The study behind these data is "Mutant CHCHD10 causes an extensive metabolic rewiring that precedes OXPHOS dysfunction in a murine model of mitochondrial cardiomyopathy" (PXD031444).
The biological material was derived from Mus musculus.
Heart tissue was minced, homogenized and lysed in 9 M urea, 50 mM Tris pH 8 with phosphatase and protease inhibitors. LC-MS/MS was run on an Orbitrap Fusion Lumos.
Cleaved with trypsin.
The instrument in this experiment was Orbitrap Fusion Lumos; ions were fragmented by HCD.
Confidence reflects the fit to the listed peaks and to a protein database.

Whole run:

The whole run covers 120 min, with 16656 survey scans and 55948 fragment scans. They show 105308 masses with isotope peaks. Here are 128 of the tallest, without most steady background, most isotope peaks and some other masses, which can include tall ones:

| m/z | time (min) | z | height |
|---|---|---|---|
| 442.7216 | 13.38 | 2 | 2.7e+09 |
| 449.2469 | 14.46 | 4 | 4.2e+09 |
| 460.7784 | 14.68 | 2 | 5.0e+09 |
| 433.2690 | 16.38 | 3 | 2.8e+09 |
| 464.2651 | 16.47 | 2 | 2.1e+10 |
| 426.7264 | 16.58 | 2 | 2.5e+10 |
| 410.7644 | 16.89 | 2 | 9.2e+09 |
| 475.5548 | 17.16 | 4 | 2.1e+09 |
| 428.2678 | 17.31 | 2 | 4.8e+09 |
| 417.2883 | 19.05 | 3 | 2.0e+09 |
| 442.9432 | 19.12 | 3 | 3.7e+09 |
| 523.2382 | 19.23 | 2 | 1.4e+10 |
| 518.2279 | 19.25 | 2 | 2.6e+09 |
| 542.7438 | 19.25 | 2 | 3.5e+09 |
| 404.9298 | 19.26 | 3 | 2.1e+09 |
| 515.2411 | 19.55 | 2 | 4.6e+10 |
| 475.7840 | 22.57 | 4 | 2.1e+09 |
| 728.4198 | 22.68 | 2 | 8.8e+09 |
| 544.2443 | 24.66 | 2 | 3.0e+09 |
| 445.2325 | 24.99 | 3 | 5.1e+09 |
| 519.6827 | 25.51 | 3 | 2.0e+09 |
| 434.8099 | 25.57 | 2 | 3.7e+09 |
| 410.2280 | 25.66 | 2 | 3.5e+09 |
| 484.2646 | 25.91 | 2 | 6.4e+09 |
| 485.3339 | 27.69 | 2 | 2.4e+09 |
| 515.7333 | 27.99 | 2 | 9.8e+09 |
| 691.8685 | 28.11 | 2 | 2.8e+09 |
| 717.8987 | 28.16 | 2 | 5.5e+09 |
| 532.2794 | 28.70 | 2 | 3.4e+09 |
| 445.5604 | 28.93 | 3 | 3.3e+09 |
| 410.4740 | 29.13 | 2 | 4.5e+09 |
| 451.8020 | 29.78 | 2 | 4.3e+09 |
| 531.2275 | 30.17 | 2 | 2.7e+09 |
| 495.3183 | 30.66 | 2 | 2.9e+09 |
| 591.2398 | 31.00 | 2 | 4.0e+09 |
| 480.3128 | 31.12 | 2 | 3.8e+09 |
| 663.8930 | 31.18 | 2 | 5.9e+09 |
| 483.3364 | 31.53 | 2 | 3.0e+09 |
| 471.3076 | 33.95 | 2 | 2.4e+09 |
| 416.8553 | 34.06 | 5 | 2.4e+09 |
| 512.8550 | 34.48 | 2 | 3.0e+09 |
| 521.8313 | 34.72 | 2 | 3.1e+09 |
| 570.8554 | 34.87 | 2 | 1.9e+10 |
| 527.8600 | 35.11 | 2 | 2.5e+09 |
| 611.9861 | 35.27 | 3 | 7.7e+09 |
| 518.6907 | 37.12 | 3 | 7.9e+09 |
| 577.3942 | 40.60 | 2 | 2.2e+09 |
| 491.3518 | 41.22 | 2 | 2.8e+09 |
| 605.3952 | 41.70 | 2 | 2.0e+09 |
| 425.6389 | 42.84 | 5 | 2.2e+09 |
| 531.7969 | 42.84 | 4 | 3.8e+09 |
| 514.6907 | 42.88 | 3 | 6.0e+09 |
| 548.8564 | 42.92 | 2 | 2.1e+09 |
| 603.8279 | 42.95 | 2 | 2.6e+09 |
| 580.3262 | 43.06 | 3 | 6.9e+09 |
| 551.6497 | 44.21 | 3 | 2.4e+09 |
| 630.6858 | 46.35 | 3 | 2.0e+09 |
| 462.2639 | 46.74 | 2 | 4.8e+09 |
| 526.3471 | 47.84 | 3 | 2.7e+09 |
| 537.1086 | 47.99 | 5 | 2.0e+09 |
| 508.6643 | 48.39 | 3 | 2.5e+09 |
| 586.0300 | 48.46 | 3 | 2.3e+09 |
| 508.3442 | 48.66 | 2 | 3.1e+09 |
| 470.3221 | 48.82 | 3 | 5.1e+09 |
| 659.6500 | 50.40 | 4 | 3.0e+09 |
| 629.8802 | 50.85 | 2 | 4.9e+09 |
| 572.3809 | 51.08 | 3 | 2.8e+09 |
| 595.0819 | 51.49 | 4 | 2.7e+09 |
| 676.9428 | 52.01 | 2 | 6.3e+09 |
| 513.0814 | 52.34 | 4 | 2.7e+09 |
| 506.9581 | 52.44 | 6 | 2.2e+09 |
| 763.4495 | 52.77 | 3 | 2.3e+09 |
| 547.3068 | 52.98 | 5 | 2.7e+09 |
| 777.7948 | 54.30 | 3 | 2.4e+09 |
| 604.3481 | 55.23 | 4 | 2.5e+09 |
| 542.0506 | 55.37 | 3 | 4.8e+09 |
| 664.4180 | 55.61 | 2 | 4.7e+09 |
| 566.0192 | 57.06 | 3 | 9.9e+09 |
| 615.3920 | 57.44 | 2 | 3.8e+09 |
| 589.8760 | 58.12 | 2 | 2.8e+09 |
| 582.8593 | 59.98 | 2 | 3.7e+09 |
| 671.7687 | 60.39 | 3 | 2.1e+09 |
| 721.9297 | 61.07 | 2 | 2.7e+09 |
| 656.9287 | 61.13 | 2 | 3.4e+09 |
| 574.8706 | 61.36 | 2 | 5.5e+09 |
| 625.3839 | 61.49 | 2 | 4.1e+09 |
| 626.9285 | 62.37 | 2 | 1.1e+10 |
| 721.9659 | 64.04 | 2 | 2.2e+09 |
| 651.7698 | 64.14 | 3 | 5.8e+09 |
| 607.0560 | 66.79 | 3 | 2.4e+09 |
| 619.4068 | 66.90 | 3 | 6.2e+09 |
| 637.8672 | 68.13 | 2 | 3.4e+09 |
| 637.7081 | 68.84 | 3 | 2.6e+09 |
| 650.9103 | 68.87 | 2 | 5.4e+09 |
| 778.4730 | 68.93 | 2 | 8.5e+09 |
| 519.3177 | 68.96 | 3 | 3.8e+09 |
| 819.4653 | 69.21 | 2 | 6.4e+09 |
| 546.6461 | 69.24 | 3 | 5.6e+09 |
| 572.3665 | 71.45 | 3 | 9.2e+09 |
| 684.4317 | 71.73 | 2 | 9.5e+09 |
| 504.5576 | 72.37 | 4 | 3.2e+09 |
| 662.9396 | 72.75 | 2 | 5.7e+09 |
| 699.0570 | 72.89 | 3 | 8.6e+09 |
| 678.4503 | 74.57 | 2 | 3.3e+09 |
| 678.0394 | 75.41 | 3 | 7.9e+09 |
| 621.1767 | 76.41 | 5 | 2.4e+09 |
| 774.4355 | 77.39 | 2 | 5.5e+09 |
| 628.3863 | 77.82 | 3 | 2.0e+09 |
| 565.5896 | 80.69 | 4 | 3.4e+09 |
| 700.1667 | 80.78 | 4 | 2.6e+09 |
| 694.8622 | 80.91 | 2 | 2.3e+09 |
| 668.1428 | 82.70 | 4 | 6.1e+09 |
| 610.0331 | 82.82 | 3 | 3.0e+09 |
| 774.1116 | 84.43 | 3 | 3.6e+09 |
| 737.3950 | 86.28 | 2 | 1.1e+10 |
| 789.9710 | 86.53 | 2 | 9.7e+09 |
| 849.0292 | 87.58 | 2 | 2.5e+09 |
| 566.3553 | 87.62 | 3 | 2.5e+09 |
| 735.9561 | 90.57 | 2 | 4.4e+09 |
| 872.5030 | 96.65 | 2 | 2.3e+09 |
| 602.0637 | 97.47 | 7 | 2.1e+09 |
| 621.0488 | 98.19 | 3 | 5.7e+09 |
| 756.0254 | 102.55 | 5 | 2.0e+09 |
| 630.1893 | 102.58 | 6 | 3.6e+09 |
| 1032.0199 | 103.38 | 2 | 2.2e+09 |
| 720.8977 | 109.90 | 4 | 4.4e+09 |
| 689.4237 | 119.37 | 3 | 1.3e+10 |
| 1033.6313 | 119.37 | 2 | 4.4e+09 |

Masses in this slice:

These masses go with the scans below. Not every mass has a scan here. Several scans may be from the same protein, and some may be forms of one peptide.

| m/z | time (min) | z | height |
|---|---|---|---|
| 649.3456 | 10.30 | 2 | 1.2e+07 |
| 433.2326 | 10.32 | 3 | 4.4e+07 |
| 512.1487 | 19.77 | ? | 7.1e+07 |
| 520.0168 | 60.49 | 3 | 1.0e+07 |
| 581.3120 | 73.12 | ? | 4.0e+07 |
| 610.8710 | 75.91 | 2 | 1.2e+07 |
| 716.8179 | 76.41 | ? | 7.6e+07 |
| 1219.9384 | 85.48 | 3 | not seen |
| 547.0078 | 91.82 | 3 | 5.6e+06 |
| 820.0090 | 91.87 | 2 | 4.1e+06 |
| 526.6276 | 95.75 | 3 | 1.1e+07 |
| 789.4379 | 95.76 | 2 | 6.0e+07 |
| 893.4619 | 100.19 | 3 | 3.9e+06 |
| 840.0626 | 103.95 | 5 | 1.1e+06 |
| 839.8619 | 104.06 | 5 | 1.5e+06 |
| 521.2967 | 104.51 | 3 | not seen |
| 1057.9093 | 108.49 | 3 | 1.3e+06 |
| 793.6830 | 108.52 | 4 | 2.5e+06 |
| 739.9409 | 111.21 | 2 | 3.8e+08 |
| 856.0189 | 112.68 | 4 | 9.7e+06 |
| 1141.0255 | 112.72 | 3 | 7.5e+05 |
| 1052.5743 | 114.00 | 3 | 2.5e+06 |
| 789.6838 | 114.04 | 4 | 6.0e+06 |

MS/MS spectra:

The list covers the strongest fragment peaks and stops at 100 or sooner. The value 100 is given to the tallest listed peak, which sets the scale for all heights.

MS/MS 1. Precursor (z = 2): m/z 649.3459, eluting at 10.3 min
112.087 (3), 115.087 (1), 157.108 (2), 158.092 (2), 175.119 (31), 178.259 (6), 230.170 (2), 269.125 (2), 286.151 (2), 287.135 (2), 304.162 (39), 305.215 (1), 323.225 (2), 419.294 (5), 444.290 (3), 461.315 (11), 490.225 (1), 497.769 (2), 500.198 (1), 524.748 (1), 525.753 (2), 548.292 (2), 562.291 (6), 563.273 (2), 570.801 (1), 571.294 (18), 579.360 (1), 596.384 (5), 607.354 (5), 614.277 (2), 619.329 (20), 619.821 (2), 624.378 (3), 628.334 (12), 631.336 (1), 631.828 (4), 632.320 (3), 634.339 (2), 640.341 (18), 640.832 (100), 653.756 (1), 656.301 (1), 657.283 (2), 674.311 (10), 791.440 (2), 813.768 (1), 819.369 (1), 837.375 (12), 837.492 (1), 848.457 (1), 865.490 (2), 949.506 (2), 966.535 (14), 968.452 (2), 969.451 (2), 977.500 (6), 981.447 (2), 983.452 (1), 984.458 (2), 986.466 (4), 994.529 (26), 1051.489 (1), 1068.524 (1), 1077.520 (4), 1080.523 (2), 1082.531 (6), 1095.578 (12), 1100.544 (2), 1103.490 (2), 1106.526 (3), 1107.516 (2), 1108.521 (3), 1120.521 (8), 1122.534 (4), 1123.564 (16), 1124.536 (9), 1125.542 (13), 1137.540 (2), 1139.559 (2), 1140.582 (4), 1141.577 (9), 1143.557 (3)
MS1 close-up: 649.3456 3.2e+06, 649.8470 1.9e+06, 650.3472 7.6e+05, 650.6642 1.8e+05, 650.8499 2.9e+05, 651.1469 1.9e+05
Best match: (tmtpro)-RYPSGEER
Confidence: high
Protein: NADH dehydrogenase [ubiquinone] iron-sulfur protein 8, mitochondrial (Ndufs8, Q8K3J1)
Marked peaks:
112.087,Imm-R-NH3
157.108,y1-H2O
158.092,y1-NH3
175.119,y1
286.151,y2-H2O
287.135,y2-NH3
304.162,y2
305.215,cleaved tag
461.315,b1
490.225,y4
497.769,b6++
500.198,internal PSGEE
562.291,b7++
596.384,a2
607.354,b2-NH3
624.378,b2
640.341,precursor-H2O++
640.832,precursor-NH3++
656.301,y6-H2O
657.283,y6-NH3
674.311,y6
791.440,b4-NH3
819.369,y7-H2O
837.375,y7
837.492,a5
848.457,b5-NH3
865.490,b5
966.535,a6
977.500,b6-NH3
994.529,b6
1095.578,a7
1123.564,b7

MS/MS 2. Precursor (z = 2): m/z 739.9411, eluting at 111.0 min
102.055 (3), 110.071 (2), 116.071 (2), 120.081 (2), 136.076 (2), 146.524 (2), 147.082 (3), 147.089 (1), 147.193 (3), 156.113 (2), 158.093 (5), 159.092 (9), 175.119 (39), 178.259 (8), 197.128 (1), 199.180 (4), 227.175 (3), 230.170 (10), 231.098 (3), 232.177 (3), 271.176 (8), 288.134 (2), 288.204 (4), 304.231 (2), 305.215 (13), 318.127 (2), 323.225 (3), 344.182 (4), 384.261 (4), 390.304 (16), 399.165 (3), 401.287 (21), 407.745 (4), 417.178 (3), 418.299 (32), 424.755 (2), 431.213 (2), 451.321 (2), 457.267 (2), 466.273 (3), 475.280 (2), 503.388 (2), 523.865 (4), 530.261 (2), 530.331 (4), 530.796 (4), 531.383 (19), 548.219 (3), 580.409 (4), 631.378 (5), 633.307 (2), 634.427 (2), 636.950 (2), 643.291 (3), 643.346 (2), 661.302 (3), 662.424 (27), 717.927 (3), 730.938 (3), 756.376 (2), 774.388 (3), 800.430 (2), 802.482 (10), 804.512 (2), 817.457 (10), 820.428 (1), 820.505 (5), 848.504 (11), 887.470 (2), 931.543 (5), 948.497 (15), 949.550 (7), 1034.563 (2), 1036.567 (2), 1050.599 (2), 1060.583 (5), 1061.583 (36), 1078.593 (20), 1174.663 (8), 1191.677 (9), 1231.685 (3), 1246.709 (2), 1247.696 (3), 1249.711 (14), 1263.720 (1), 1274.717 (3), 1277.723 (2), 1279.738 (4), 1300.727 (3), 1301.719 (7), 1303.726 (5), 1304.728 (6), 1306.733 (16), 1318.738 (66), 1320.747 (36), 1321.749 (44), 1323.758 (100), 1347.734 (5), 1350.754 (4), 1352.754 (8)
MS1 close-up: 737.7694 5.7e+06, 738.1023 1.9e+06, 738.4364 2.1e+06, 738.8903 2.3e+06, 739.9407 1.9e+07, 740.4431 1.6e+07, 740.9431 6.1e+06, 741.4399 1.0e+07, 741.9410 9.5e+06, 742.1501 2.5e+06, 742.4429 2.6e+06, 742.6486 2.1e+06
Best match: (tmtpro)-ILMWTELIR
Confidence: high
Protein: NADH dehydrogenase [ubiquinone] iron-sulfur protein 8, mitochondrial (Ndufs8, Q8K3J1)
Marked peaks:
102.055,Imm-E
158.093,y1-NH3
159.092,Imm-W
175.119,y1
271.176,y2-NH3
288.204,y2
305.215,cleaved tag
344.182,internal TEL
384.261,y3-NH3
390.304,a1
399.165,internal WTE-H2O
401.287,y3
417.178,internal WTE
418.299,b1
431.213,internal LMW
457.267,internal TELI
503.388,a2
530.261,internal WTEL
530.331,y4
531.383,b2
548.219,internal MWTE
631.378,y5
634.427,a3
662.424,b3
730.938,precursor-H2O++
800.430,y6-NH3
817.457,y6
820.505,a4
848.504,b4
931.543,b5-H2O
948.497,y7
949.550,b5
1050.599,a6
1060.583,b6-H2O
1061.583,y8
1078.593,b6
1191.677,b7

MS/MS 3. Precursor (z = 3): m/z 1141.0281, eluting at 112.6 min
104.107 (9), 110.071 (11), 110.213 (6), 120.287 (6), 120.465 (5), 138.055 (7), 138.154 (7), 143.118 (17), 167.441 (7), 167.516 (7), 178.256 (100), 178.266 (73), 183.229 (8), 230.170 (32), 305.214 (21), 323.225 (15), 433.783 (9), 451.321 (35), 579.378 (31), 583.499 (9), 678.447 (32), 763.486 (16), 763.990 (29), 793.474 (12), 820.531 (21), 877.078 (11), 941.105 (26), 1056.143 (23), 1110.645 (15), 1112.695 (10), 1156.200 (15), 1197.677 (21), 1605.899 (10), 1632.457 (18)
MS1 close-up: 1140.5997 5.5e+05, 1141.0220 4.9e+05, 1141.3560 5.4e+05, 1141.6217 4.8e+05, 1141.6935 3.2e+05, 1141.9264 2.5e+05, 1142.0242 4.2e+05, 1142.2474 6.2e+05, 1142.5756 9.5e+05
Best match: (tmtpro)-K(tmtpro)ELK(tmtpro)DLLQTELSGFLDVQK(tmtpro)
Confidence: fairly high
Protein: Protein S100 (S100a1, Q91V77)
Marked peaks:
305.214,cleaved tag
433.783,b2++
451.321,y1
579.378,y2
678.447,y3
763.990,b5++
793.474,y4
820.531,b6++
877.078,b7++
941.105,b8++
1056.143,b10++
1110.645,y7
1112.695,b11++
1156.200,b12++
1197.677,y8

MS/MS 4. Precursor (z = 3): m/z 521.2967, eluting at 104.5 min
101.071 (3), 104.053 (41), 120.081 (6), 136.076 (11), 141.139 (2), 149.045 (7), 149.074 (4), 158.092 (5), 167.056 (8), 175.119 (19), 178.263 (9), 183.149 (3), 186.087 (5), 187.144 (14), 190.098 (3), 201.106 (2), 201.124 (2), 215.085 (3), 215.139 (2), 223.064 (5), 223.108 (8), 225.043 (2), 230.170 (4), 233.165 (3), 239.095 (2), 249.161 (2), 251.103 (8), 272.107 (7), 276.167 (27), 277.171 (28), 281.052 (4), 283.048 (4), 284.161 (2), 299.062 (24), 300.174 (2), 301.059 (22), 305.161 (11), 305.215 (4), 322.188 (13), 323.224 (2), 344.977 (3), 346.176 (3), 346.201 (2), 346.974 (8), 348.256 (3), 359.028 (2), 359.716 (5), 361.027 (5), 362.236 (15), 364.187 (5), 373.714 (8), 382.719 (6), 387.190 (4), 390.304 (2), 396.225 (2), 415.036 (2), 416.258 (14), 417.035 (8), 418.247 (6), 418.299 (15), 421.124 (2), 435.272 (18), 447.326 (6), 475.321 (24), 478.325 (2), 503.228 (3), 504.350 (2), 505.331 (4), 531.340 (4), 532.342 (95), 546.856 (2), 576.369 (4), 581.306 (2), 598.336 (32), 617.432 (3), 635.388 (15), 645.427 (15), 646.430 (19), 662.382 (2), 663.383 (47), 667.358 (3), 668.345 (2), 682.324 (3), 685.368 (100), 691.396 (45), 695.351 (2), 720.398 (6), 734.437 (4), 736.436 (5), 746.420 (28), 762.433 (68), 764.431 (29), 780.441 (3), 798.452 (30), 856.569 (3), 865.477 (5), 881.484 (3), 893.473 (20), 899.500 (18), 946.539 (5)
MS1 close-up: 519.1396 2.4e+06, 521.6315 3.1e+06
Best match: (tmtpro)-GLGMTLSYLFR
Confidence: high
Protein: NADH dehydrogenase [ubiquinone] iron-sulfur protein 8, mitochondrial (Ndufs8, Q8K3J1)
Marked peaks:
104.053,Imm-M
120.081,Imm-F
136.076,Imm-Y
158.092,y1-NH3
175.119,y1
187.144,internal TL-CO
201.124,internal LS
215.139,internal TL
223.108,internal SY-CO
251.103,internal SY
305.161,y2-NH3
305.215,cleaved tag
322.188,y2
346.176,internal LSY-H2O
362.236,b1
364.187,internal LSY
418.247,y3-NH3
435.272,y3
447.326,a2
475.321,b2
504.350,a3
532.342,b3
581.306,y4-NH3
598.336,y4
635.388,a4
663.383,b4
667.358,y5-H2O
668.345,y5-NH3
685.368,y5
736.436,a5
746.420,b5-H2O
764.431,b5
780.441,y6-H2O
798.452,y6
881.484,y7-H2O
899.500,y7
946.539,b7-H2O

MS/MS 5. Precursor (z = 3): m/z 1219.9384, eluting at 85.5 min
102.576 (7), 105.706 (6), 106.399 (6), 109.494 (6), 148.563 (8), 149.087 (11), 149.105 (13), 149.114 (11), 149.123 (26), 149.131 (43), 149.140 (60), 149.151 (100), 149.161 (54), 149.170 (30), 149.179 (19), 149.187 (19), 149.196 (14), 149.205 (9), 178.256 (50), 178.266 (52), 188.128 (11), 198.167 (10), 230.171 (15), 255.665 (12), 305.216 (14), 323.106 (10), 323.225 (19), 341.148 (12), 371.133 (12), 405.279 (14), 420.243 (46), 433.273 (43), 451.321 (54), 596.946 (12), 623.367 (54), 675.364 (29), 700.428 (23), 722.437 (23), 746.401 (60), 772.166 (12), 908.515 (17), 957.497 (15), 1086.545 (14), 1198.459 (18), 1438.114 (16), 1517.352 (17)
Best match: (tmtpro)-DPSAAPNEGFC(cam)SAGVQTEAGVADLTWVGDK(tmtpro)
Confidence: fairly high
Protein: Methylosome protein WDR77 (Wdr77, Q99J09)
Marked peaks:
305.216,cleaved tag
341.148,internal PNE
420.243,b1
451.321,y1
623.367,y3
675.364,b4
722.437,y4
746.401,b5
908.515,y5
957.497,b7
1086.545,b8

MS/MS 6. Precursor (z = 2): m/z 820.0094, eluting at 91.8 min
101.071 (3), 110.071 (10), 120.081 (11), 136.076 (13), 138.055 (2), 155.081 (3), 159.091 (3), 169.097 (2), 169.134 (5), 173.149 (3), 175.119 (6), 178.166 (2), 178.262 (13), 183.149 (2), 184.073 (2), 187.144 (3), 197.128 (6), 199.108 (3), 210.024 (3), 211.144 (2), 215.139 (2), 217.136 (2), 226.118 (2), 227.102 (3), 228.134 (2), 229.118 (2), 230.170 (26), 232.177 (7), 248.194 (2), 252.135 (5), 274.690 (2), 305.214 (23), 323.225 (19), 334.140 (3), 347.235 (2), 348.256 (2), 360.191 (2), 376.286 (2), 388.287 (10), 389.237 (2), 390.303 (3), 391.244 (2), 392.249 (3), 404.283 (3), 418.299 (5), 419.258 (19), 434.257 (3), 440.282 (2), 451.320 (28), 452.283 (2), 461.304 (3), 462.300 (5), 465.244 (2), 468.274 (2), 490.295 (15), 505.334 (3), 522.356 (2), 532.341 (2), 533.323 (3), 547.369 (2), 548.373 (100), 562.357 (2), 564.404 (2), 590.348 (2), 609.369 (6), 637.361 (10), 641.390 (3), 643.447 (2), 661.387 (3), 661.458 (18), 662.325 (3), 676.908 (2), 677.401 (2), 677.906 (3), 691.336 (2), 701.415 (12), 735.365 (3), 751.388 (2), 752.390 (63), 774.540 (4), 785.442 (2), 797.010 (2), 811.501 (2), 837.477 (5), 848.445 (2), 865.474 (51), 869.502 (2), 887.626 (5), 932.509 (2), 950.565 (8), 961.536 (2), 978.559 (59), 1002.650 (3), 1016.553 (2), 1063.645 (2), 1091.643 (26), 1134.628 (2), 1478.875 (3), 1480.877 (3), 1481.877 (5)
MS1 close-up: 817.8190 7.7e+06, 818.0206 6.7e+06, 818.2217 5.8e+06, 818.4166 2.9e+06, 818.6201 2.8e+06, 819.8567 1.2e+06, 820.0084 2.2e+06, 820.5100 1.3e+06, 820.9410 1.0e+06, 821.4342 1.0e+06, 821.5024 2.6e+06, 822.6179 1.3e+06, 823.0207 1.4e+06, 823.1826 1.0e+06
Best match: (tmtpro)-NAFDLLLPK(tmtpro)
Confidence: high
Protein: Adenylosuccinate lyase (Adsl, P54822)
Marked peaks:
120.081,Imm-F
183.149,internal LP-CO
211.144,internal LP
229.118,internal DL
305.214,cleaved tag
334.140,internal AFD
419.258,b1
451.320,y1
462.300,a2
490.295,b2
548.373,y2
609.369,a3
637.361,b3
643.447,y3-H2O
661.458,y3
735.365,b4-NH3
752.390,b4
774.540,y4
811.501,precursor-NH3++
837.477,a5
848.445,b5-NH3
865.474,b5
887.626,y5
950.565,a6
961.536,b6-NH3
978.559,b6
1002.650,y6
1063.645,a7
1091.643,b7

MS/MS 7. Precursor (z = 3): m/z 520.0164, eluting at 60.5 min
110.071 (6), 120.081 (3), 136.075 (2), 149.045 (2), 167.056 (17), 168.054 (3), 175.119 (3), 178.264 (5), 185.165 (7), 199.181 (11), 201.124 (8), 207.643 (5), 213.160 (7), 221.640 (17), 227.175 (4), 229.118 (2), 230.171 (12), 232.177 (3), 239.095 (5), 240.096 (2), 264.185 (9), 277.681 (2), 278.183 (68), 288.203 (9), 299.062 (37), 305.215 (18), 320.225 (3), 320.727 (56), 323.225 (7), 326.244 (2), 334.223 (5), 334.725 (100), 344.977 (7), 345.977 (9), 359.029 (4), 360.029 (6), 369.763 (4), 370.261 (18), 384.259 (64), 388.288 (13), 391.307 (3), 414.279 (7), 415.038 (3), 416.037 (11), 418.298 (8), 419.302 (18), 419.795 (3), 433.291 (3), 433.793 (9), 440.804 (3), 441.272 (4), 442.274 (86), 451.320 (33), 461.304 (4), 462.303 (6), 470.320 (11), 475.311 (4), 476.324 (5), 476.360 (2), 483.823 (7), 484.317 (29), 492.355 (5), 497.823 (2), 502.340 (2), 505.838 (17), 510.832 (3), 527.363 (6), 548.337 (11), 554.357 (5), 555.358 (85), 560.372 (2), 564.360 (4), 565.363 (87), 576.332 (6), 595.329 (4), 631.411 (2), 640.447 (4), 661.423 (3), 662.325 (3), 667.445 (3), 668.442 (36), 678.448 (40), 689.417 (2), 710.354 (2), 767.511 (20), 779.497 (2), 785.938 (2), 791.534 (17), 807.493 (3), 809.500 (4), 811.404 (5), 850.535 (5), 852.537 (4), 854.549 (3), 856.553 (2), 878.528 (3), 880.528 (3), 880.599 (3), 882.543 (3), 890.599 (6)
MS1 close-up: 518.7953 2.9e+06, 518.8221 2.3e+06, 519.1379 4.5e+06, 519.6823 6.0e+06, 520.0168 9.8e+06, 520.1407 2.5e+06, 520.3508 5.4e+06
Best match: (tmtpro)-HLIVLINK(tmtpro)
Confidence: high
Protein: Eukaryotic peptide chain release factor GTP-binding subunit ERF3A (Gspt1, Q8R050)
Marked peaks:
110.071,Imm-H
185.165,internal IV-CO
199.181,internal LI-CO
213.160,internal IV
221.640,b1++
227.175,internal LI
278.183,b2++
305.215,cleaved tag
326.244,internal LIV
334.725,b3++
384.259,b4++
414.279,a1
440.804,b5++
442.274,b1
451.320,y1
527.363,a2
548.337,y2-NH3
555.358,b2
565.363,y2
640.447,a3
661.423,y3-NH3
668.442,b3
678.448,y3
767.511,b4
791.534,y4
880.599,b5
890.599,y5

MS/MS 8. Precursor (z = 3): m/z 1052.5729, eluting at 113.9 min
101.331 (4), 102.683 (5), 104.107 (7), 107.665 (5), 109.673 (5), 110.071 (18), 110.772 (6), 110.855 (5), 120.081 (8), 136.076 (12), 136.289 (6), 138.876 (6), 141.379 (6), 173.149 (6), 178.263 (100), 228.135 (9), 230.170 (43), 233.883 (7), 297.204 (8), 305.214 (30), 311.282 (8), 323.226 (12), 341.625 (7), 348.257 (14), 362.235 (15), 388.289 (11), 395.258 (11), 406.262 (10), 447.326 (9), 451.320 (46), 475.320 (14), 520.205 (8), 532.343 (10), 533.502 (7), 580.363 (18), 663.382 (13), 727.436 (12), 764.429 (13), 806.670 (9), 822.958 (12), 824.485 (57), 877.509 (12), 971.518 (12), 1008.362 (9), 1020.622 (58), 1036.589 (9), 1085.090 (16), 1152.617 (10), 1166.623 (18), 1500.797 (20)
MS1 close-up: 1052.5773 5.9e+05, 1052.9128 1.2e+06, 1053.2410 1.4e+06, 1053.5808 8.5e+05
Against scan 4, the neutral mass is about 1593.83 Da heavier. Recurring here: scan 4's b1, b2, b3, b4 and b5.
Best match: (tmtpro)-GLGMTLSYLFREPATINYPFEK(tmtpro)
Confidence: high
Protein: NADH dehydrogenase [ubiquinone] iron-sulfur protein 8, mitochondrial (Ndufs8, Q8K3J1)
Marked peaks:
120.081,Imm-F
136.076,Imm-Y
305.214,cleaved tag
362.235,b1
447.326,a2
451.320,y1
475.320,b2
532.343,b3
580.363,y2
663.382,b4
727.436,y3
764.429,b5
824.485,y4
877.509,b6
971.518,b15++
1085.090,b17++
1166.623,b18++

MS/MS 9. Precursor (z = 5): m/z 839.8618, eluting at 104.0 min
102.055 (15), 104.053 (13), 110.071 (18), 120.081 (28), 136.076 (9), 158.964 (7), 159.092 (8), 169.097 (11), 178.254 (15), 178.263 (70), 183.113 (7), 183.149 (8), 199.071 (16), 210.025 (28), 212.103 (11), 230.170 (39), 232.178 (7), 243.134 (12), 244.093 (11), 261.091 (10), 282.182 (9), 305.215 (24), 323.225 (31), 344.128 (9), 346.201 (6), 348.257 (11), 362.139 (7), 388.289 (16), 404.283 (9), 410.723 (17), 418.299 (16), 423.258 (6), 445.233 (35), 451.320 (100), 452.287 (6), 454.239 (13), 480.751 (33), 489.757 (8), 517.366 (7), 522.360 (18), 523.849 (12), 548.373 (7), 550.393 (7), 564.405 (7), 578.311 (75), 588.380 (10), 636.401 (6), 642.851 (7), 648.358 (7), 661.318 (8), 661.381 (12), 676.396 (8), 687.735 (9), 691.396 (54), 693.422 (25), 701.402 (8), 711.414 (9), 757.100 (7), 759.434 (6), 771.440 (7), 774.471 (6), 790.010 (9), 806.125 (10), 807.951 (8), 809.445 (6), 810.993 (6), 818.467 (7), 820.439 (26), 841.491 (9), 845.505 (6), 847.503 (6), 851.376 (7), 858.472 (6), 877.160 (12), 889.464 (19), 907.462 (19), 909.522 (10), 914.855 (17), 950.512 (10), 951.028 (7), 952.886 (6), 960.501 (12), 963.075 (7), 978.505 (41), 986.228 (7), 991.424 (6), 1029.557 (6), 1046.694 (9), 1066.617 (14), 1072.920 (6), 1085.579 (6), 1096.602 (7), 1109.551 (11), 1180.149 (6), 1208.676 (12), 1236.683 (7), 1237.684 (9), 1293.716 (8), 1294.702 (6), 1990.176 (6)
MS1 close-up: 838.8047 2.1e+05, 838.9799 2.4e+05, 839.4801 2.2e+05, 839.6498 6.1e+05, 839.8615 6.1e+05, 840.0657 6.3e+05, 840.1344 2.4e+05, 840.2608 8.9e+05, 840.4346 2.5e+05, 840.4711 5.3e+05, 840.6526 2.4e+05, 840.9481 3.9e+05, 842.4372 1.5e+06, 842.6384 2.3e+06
Best match: (tmtpro)-GSELESAMETLINVFHAHSGK(tmtpro)EGDK(tmtpro)YK(tmtpro) picked at isotope +1
Confidence: fairly high
Protein: Protein S100 (S100a1, Q91V77)
Marked peaks:
102.055,Imm-E
104.053,Imm-M
110.071,Imm-H
120.081,Imm-F
136.076,Imm-Y
305.215,cleaved tag
344.128,internal MET-H2O
362.139,internal MET
451.320,y1
523.849,y3++
578.311,b3
676.396,internal GK(tmtpro)EG
687.735,y10+++
691.396,b4
711.414,y11+++
757.100,y12+++
806.125,y13+++
820.439,b5
877.160,y15+++
889.464,b6-H2O
907.462,b6
914.855,y16+++
950.512,a7
960.501,b7-H2O
978.505,b7
986.228,y18+++
1046.694,y3
1066.617,y11++
1072.920,y20+++
1096.602,y21+++
1109.551,b8
1208.676,y13++

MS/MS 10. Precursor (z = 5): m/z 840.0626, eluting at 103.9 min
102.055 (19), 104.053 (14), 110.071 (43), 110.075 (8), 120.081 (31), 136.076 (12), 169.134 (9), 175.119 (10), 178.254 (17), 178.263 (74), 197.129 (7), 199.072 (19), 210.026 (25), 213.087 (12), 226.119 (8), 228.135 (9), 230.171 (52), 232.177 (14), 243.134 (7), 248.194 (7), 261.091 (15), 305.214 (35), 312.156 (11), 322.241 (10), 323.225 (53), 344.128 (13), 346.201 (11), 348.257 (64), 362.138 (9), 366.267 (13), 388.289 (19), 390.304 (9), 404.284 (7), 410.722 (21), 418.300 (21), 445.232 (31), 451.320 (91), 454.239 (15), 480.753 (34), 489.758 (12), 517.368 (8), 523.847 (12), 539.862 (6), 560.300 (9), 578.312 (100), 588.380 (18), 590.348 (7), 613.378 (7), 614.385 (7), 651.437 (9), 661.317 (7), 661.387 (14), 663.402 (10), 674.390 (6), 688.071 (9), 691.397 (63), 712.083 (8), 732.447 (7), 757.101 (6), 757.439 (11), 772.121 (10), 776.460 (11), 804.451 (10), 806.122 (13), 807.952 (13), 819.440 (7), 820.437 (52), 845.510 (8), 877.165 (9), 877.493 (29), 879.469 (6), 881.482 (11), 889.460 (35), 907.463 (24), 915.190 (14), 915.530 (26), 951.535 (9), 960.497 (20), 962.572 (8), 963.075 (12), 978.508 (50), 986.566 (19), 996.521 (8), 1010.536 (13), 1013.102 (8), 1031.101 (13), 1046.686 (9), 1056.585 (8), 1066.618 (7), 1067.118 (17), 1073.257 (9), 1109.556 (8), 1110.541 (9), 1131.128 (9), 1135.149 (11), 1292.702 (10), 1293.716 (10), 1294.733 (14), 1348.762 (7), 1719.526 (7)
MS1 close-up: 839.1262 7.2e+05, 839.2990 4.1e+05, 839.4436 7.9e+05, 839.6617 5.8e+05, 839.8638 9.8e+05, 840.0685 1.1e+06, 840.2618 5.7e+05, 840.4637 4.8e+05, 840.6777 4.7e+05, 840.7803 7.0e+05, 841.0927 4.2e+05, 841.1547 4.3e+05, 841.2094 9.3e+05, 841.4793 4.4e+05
Best match: (tmtpro)-GSELESAMETLINVFHAHSGK(tmtpro)EGDK(tmtpro)YK(tmtpro) picked at isotope +2
Confidence: fairly high
Protein: Protein S100 (S100a1, Q91V77)
Marked peaks:
102.055,Imm-E
104.053,Imm-M
110.071,Imm-H
120.081,Imm-F
136.076,Imm-Y
305.214,cleaved tag
344.128,internal MET-H2O
362.138,internal MET
451.320,y1
523.847,y3++
560.300,b3-H2O
578.312,b3
614.385,y2
663.402,a4
674.390,y6++
691.397,b4
757.101,y12+++
757.439,y12+++ M+1
806.122,y13+++
820.437,b5
877.165,y15+++
877.493,y15+++ M+1
879.469,a6
889.460,b6-H2O
907.463,b6
960.497,b7-H2O
962.572,y9++
963.075,y9++ M+1
978.508,b7
1031.101,y10++
1046.686,y3
1066.618,y11++
1067.118,y11++ M+1
1109.556,b8
1135.149,y12++

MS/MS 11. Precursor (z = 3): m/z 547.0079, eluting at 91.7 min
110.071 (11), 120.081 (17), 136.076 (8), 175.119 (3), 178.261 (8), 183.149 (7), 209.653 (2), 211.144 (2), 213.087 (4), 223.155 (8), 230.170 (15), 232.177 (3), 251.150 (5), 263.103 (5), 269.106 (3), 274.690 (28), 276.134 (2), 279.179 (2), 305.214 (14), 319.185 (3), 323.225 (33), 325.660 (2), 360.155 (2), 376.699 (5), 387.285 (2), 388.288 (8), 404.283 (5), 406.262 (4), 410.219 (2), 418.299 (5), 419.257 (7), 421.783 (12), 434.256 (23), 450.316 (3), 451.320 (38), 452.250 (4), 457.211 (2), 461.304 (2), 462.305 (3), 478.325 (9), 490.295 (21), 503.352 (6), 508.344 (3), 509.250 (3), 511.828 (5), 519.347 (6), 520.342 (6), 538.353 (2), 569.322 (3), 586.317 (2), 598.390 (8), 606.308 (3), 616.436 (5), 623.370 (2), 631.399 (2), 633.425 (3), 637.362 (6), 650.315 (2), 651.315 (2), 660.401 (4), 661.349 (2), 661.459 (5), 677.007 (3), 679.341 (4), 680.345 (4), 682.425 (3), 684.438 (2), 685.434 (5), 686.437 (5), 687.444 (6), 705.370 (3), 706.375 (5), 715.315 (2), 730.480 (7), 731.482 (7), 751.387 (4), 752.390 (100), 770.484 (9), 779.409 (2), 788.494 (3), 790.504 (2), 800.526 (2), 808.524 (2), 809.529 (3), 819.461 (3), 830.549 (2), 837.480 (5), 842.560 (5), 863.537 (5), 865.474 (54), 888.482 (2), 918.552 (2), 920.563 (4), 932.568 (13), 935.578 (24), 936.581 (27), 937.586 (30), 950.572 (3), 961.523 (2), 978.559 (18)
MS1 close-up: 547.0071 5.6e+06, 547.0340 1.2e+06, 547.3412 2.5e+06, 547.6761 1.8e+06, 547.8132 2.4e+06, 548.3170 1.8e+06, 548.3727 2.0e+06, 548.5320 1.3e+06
The same neutral mass as scan 6, in a different charge state and at about the same time. Shared peaks include that scan's b1, b2, b3, b4, b5, b6, y1 and y3.
Best match: (tmtpro)-NAFDLLLPK(tmtpro)
Confidence: high
Protein: Adenylosuccinate lyase (Adsl, P54822)
Marked peaks:
120.081,Imm-F
274.690,y2++
305.214,cleaved tag
419.257,b1
451.320,y1
490.295,b2
637.362,b3
661.459,y3
752.390,b4
837.480,a5
865.474,b5
961.523,b6-NH3
978.559,b6

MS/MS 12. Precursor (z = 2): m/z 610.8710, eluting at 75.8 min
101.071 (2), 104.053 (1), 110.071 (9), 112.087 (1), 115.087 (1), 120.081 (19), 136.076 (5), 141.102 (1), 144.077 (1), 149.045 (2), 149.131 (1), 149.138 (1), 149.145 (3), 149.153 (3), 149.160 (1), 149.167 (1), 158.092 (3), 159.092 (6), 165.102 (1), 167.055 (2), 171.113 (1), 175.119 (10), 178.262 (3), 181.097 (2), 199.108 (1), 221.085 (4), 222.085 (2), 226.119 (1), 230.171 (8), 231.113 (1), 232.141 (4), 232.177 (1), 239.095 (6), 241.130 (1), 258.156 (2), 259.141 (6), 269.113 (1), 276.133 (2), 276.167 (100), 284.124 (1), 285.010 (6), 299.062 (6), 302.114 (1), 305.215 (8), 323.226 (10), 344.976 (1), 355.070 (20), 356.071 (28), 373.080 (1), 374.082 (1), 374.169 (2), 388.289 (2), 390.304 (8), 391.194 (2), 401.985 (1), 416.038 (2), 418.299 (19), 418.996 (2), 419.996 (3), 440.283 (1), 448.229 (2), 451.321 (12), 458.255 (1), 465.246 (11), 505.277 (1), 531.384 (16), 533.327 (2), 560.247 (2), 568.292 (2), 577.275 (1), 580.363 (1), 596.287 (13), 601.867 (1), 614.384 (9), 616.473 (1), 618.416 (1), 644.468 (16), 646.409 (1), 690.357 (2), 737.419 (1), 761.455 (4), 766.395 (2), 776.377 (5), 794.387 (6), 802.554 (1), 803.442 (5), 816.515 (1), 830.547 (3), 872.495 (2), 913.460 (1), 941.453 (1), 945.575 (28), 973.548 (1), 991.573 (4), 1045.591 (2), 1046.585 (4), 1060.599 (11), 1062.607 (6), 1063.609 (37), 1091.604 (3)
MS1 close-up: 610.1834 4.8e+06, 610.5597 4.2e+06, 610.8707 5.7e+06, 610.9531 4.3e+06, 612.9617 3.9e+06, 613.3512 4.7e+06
Best match: (tmtpro)-ILLWDTR
Confidence: high
Protein: Methylosome protein WDR77 (Wdr77, Q99J09)
Marked peaks:
112.087,Imm-R-NH3
158.092,y1-NH3
159.092,Imm-W
175.119,y1
258.156,y2-H2O
259.141,y2-NH3
276.167,y2
302.114,internal WD
305.215,cleaved tag
374.169,y3-NH3
390.304,a1
391.194,y3
418.299,b1
531.384,b2
560.247,y4-NH3
577.275,y4
601.867,precursor-H2O++
616.473,a3
644.468,b3
690.357,y5
802.554,a4
803.442,y6
830.547,b4
945.575,b5

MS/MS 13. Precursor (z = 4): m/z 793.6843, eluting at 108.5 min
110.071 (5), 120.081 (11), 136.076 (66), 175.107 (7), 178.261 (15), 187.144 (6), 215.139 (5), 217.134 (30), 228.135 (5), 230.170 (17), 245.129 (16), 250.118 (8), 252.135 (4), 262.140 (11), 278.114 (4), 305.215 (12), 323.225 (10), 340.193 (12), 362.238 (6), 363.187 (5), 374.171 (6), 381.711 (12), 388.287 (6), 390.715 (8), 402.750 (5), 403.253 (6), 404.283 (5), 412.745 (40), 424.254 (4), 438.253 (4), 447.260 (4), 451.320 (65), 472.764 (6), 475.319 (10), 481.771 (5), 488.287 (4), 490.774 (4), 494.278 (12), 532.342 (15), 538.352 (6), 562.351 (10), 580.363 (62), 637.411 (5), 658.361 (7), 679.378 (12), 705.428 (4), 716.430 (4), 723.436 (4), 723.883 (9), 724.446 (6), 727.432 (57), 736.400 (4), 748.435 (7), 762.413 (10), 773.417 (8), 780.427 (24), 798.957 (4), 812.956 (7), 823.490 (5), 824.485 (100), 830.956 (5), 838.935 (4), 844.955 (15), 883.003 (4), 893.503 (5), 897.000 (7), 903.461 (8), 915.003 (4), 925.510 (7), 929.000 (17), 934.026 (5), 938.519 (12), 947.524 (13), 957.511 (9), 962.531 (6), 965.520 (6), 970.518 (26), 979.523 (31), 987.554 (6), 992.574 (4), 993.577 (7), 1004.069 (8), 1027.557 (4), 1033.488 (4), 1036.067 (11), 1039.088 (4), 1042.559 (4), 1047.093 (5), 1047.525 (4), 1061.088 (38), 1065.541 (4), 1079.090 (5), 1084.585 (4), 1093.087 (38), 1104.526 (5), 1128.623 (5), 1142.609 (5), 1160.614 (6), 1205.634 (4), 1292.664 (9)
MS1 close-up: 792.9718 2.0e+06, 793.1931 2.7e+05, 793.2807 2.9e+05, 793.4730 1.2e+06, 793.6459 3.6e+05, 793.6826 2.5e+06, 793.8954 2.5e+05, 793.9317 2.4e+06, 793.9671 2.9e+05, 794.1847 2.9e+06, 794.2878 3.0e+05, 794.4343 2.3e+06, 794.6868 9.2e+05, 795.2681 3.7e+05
Against scan 8, the neutral mass is about 16.01 Da heavier. The peaks in common include scan 8's b1, b2, b3, y1, y2, y3 and y4. Moved by the same mass, divided by the ion's charge: that scan's b4 to 679.378, b5 to 780.427, b6 to 893.503, b15++ to 979.523, b17++ to 1093.087.
Best match: (tmtpro)-GLGM(ox)TLSYLFREPATINYPFEK(tmtpro)
Confidence: high
Protein: NADH dehydrogenase [ubiquinone] iron-sulfur protein 8, mitochondrial (Ndufs8, Q8K3J1)
Marked peaks:
120.081,Imm-F
136.076,Imm-Y
187.144,internal TL-CO
215.139,internal TL
217.134,internal PF-CO
228.135,internal IN
245.129,internal PF
250.118,internal NY-CO
278.114,internal NY
305.215,cleaved tag
362.238,b1
374.171,internal PFE
412.745,y4++
451.320,y1
475.319,b2
494.278,y5++
532.342,b3
562.351,y2-H2O
580.363,y2
658.361,y8++
679.378,b4
716.430,b5-CH4SO
727.432,y3
762.413,b5-H2O
780.427,b5
824.485,y4
844.955,b12++
893.503,b6
929.000,b14++
962.531,b7-H2O
970.518,y5-NH3
979.523,b15++
987.554,y5
1027.557,b16-NH3++
1036.067,b16++
1093.087,b17++

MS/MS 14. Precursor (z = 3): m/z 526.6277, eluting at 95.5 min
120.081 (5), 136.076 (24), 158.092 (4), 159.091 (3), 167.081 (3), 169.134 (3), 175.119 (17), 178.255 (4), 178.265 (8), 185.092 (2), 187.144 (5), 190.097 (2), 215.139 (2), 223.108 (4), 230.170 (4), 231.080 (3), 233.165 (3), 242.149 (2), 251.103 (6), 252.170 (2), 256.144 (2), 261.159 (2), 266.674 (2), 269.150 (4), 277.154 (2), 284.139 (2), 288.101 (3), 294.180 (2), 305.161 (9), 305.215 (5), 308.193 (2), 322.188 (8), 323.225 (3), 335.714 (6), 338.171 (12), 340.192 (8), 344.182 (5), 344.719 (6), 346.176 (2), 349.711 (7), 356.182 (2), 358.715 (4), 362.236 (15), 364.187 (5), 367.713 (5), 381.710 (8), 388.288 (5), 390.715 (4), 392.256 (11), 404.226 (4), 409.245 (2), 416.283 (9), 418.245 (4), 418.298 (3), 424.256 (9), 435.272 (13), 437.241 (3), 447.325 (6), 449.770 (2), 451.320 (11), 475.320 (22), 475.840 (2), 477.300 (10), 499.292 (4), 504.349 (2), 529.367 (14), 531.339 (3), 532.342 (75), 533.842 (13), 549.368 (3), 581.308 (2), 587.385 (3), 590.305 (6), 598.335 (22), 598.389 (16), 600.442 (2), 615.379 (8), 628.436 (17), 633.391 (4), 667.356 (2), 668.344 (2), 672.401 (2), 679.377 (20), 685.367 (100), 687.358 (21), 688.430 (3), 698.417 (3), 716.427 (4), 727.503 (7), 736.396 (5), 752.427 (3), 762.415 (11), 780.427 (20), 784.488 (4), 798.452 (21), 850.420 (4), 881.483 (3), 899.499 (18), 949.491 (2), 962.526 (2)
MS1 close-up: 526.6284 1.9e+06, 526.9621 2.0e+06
Against scan 4, the neutral mass is about 15.99 Da heavier. Shared peaks include that scan's b3, y1, y2, y3, y4, y5, y6 and y7. Shifted by that mass: that scan's b4 to 679.377, b5 to 780.427.
Best match: (tmtpro)-GLGM(ox)TLSYLFR
Confidence: high
Protein: NADH dehydrogenase [ubiquinone] iron-sulfur protein 8, mitochondrial (Ndufs8, Q8K3J1)
Marked peaks:
120.081,Imm-F
136.076,Imm-Y
158.092,y1-NH3
175.119,y1
187.144,internal TL-CO
215.139,internal TL
223.108,internal SY-CO
233.165,internal LF-CO
251.103,internal SY
261.159,internal LF
277.154,internal YL
305.161,y2-NH3
305.215,cleaved tag
322.188,y2
346.176,internal LSY-H2O
362.236,b1
364.187,internal LSY
418.245,y3-NH3
435.272,y3
447.325,a2
475.320,b2
504.349,a3
532.342,b3
581.308,y4-NH3
598.335,y4
615.379,b4-CH4SO
667.356,y5-H2O
668.344,y5-NH3
679.377,b4
685.367,y5
716.427,b5-CH4SO
752.427,a5
762.415,b5-H2O
780.427,b5
798.452,y6
881.483,y7-H2O
899.499,y7
962.526,b7-H2O

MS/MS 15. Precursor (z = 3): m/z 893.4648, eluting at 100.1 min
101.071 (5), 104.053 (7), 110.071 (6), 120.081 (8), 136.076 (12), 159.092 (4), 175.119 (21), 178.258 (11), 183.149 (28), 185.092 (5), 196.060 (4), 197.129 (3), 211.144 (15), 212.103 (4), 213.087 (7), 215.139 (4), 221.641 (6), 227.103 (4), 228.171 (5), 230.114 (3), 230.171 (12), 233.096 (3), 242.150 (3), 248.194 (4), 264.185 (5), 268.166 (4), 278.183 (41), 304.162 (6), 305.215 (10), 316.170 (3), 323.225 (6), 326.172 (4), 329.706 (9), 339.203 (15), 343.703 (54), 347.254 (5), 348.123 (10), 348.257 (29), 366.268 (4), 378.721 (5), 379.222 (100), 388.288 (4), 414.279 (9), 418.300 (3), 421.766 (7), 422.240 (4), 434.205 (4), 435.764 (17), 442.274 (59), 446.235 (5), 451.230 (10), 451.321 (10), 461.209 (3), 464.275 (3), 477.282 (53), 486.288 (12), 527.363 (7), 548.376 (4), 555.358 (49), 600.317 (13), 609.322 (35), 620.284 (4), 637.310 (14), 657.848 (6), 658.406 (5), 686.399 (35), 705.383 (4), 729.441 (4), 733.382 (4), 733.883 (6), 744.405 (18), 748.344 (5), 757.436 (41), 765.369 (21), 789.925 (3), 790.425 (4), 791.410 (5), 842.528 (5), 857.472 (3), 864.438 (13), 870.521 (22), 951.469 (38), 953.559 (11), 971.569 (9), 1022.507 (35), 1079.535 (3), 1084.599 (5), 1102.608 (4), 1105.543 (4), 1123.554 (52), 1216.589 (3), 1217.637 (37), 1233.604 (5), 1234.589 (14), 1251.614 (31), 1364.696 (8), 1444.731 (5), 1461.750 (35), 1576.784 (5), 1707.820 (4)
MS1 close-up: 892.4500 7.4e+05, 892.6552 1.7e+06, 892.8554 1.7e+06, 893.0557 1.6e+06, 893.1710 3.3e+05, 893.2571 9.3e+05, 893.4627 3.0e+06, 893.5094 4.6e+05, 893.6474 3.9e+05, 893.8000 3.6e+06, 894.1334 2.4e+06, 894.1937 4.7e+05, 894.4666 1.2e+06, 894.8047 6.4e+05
Best match: (tmtpro)-HLMALTMDPLQTASVQWFER
Confidence: high
Protein: Adenylosuccinate lyase (Adsl, P54822)
Marked peaks:
101.071,Imm-Q
104.053,Imm-M
110.071,Imm-H
120.081,Imm-F
159.092,Imm-W
175.119,y1
183.149,internal PL-CO
185.092,internal DP-CO
197.129,internal LT-H2O
211.144,internal PL
212.103,internal QT-H2O
213.087,internal DP
215.139,internal LT
221.641,b1++
230.114,internal QT
233.096,internal TM
242.150,internal LQ
278.183,b2++
304.162,y2
305.215,cleaved tag
316.170,internal LMA
326.172,internal DPL
339.203,internal PLQ
343.703,b3++
348.123,internal TMD
379.222,b4++
414.279,a1
434.205,y3-NH3
435.764,b5++
442.274,b1
451.230,y3
461.209,internal LTMD
477.282,b6-H2O++
486.288,b6++
527.363,a2
555.358,b2
600.317,b8-H2O++
609.322,b8++
620.284,y4-NH3
637.310,y4
657.848,b9++
658.406,a3
686.399,b3
705.383,b10-H2O++
729.441,a4
748.344,y5-NH3
757.436,b4
765.369,y5
842.528,a5
864.438,y6
870.521,b5
951.469,y7
953.559,b6-H2O
971.569,b6
1022.507,y8
1084.599,b7-H2O
1102.608,b7
1105.543,y9-H2O
1123.554,y9
1217.637,b8
1233.604,y10-H2O
1234.589,y10-NH3
1251.614,y10
1364.696,y11
1444.731,y12-NH3
1461.750,y12
1576.784,y13
1707.820,y14

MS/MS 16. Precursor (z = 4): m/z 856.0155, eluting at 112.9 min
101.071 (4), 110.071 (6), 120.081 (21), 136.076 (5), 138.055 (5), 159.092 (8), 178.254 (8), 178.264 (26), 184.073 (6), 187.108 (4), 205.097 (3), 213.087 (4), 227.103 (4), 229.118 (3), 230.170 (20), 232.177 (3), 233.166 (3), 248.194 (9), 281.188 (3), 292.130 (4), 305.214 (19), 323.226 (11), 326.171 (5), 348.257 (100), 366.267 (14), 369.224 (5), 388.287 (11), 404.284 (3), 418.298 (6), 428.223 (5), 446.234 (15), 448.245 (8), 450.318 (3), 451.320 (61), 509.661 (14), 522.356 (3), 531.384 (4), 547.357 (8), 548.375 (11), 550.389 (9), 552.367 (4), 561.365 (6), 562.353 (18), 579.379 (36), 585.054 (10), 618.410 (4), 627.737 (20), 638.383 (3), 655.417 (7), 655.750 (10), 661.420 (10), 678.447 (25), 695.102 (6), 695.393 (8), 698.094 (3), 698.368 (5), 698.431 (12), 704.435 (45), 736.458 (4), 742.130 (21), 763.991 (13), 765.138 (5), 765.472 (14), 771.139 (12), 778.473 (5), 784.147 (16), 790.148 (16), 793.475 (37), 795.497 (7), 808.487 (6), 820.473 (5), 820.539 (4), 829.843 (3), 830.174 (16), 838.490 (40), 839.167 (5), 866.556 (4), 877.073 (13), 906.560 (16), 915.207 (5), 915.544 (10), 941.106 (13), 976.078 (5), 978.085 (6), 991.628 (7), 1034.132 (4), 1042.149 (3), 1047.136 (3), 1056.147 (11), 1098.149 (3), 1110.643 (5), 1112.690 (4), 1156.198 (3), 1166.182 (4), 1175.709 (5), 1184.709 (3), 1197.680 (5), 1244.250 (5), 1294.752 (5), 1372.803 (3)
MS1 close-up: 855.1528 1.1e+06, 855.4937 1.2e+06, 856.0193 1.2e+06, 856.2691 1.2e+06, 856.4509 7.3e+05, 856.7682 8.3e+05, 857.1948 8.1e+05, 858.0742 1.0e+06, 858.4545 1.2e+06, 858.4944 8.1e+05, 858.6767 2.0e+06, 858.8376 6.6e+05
Same neutral mass as scan 3, in a different charge state and at about the same time. The peaks in common include scan 3's b11++, b12++, y1, y2, y3, y4, y7 and y8.
Best match: (tmtpro)-K(tmtpro)ELK(tmtpro)DLLQTELSGFLDVQK(tmtpro)
Confidence: high
Protein: Protein S100 (S100a1, Q91V77)
Marked peaks:
101.071,Imm-Q
120.081,Imm-F
205.097,internal GF
229.118,internal DL
292.130,internal SGF
305.214,cleaved tag
451.320,y1
509.661,b5+++
547.357,b6+++
561.365,y2-H2O
562.353,y2-NH3
579.379,y2
585.054,b7+++
627.737,b8+++
661.420,b9+++
678.447,y3
704.435,b10+++
742.130,b11+++
763.991,b5++
771.139,b12+++
790.148,b13+++
793.475,y4
820.539,b6++
839.167,b14+++
866.556,b2
877.073,b7++
906.560,y5
915.207,b16+++
915.544,b16+++ M+1
941.106,b8++
991.628,b9++
1047.136,b10-H2O++
1056.147,b10++
1110.643,y7
1112.690,b11++
1156.198,b12++
1175.709,b13-H2O++
1184.709,b13++
1197.680,y8

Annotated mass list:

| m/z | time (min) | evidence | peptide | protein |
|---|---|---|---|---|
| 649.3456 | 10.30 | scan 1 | (tmtpro)-RYPSGEER | Ndufs8 |
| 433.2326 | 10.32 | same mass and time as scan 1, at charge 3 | (tmtpro)-RYPSGEER | Ndufs8 |
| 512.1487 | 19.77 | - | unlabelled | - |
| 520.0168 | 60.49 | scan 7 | (tmtpro)-HLIVLINK(tmtpro) | Gspt1 |
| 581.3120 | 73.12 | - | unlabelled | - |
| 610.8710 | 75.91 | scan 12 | (tmtpro)-ILLWDTR | Wdr77 |
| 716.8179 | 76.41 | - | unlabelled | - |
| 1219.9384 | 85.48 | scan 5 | (tmtpro)-DPSAAPNEGFC(cam)SAGVQTEAGVADLTWVGDK(tmtpro) | Wdr77 |
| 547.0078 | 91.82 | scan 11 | (tmtpro)-NAFDLLLPK(tmtpro) | Adsl |
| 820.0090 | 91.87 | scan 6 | (tmtpro)-NAFDLLLPK(tmtpro) | Adsl |
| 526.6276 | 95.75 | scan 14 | (tmtpro)-GLGM(ox)TLSYLFR | Ndufs8 |
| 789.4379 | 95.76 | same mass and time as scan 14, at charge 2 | (tmtpro)-GLGM(ox)TLSYLFR | Ndufs8 |
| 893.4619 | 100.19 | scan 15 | (tmtpro)-HLMALTMDPLQTASVQWFER | Adsl |
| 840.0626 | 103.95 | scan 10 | (tmtpro)-GSELESAMETLINVFHAHSGK(tmtpro)EGDK(tmtpro)YK(tmtpro) picked at isotope +2 | S100a1 |
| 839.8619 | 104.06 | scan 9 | (tmtpro)-GSELESAMETLINVFHAHSGK(tmtpro)EGDK(tmtpro)YK(tmtpro) picked at isotope +1 | S100a1 |
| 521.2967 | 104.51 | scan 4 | (tmtpro)-GLGMTLSYLFR | Ndufs8 |
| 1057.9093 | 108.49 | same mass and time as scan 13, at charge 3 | (tmtpro)-GLGM(ox)TLSYLFREPATINYPFEK(tmtpro) | Ndufs8 |
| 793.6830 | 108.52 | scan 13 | (tmtpro)-GLGM(ox)TLSYLFREPATINYPFEK(tmtpro) | Ndufs8 |
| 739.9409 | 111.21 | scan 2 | (tmtpro)-ILMWTELIR | Ndufs8 |
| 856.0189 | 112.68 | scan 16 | (tmtpro)-K(tmtpro)ELK(tmtpro)DLLQTELSGFLDVQK(tmtpro) | S100a1 |
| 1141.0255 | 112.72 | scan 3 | (tmtpro)-K(tmtpro)ELK(tmtpro)DLLQTELSGFLDVQK(tmtpro) | S100a1 |
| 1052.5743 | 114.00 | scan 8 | (tmtpro)-GLGMTLSYLFREPATINYPFEK(tmtpro) | Ndufs8 |
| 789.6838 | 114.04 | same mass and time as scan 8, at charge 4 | (tmtpro)-GLGMTLSYLFREPATINYPFEK(tmtpro) | Ndufs8 |

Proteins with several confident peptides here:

- Scans 1, 2, 4, 8, 13 and 14: 4 peptides of NADH dehydrogenase [ubiquinone] iron-sulfur protein 8, mitochondrial (Ndufs8, Q8K3J1). These scans cover residues 60-90 and 105-112 of its 212 residues.
- Scans 3, 9, 10 and 16: 2 peptides of Protein S100 (S100a1, Q91V77). These scans cover residues 2-28 and 32-50 of its 94 residues.
- Scans 5 and 12: 2 peptides of Methylosome protein WDR77 (Wdr77, Q99J09). These scans cover residues 63-92 and 192-198 of its 342 residues.
- Scans 6, 11 and 15: 2 peptides of Adenylosuccinate lyase (Adsl, P54822). These scans cover residues 126-134 and 310-329 of its 484 residues.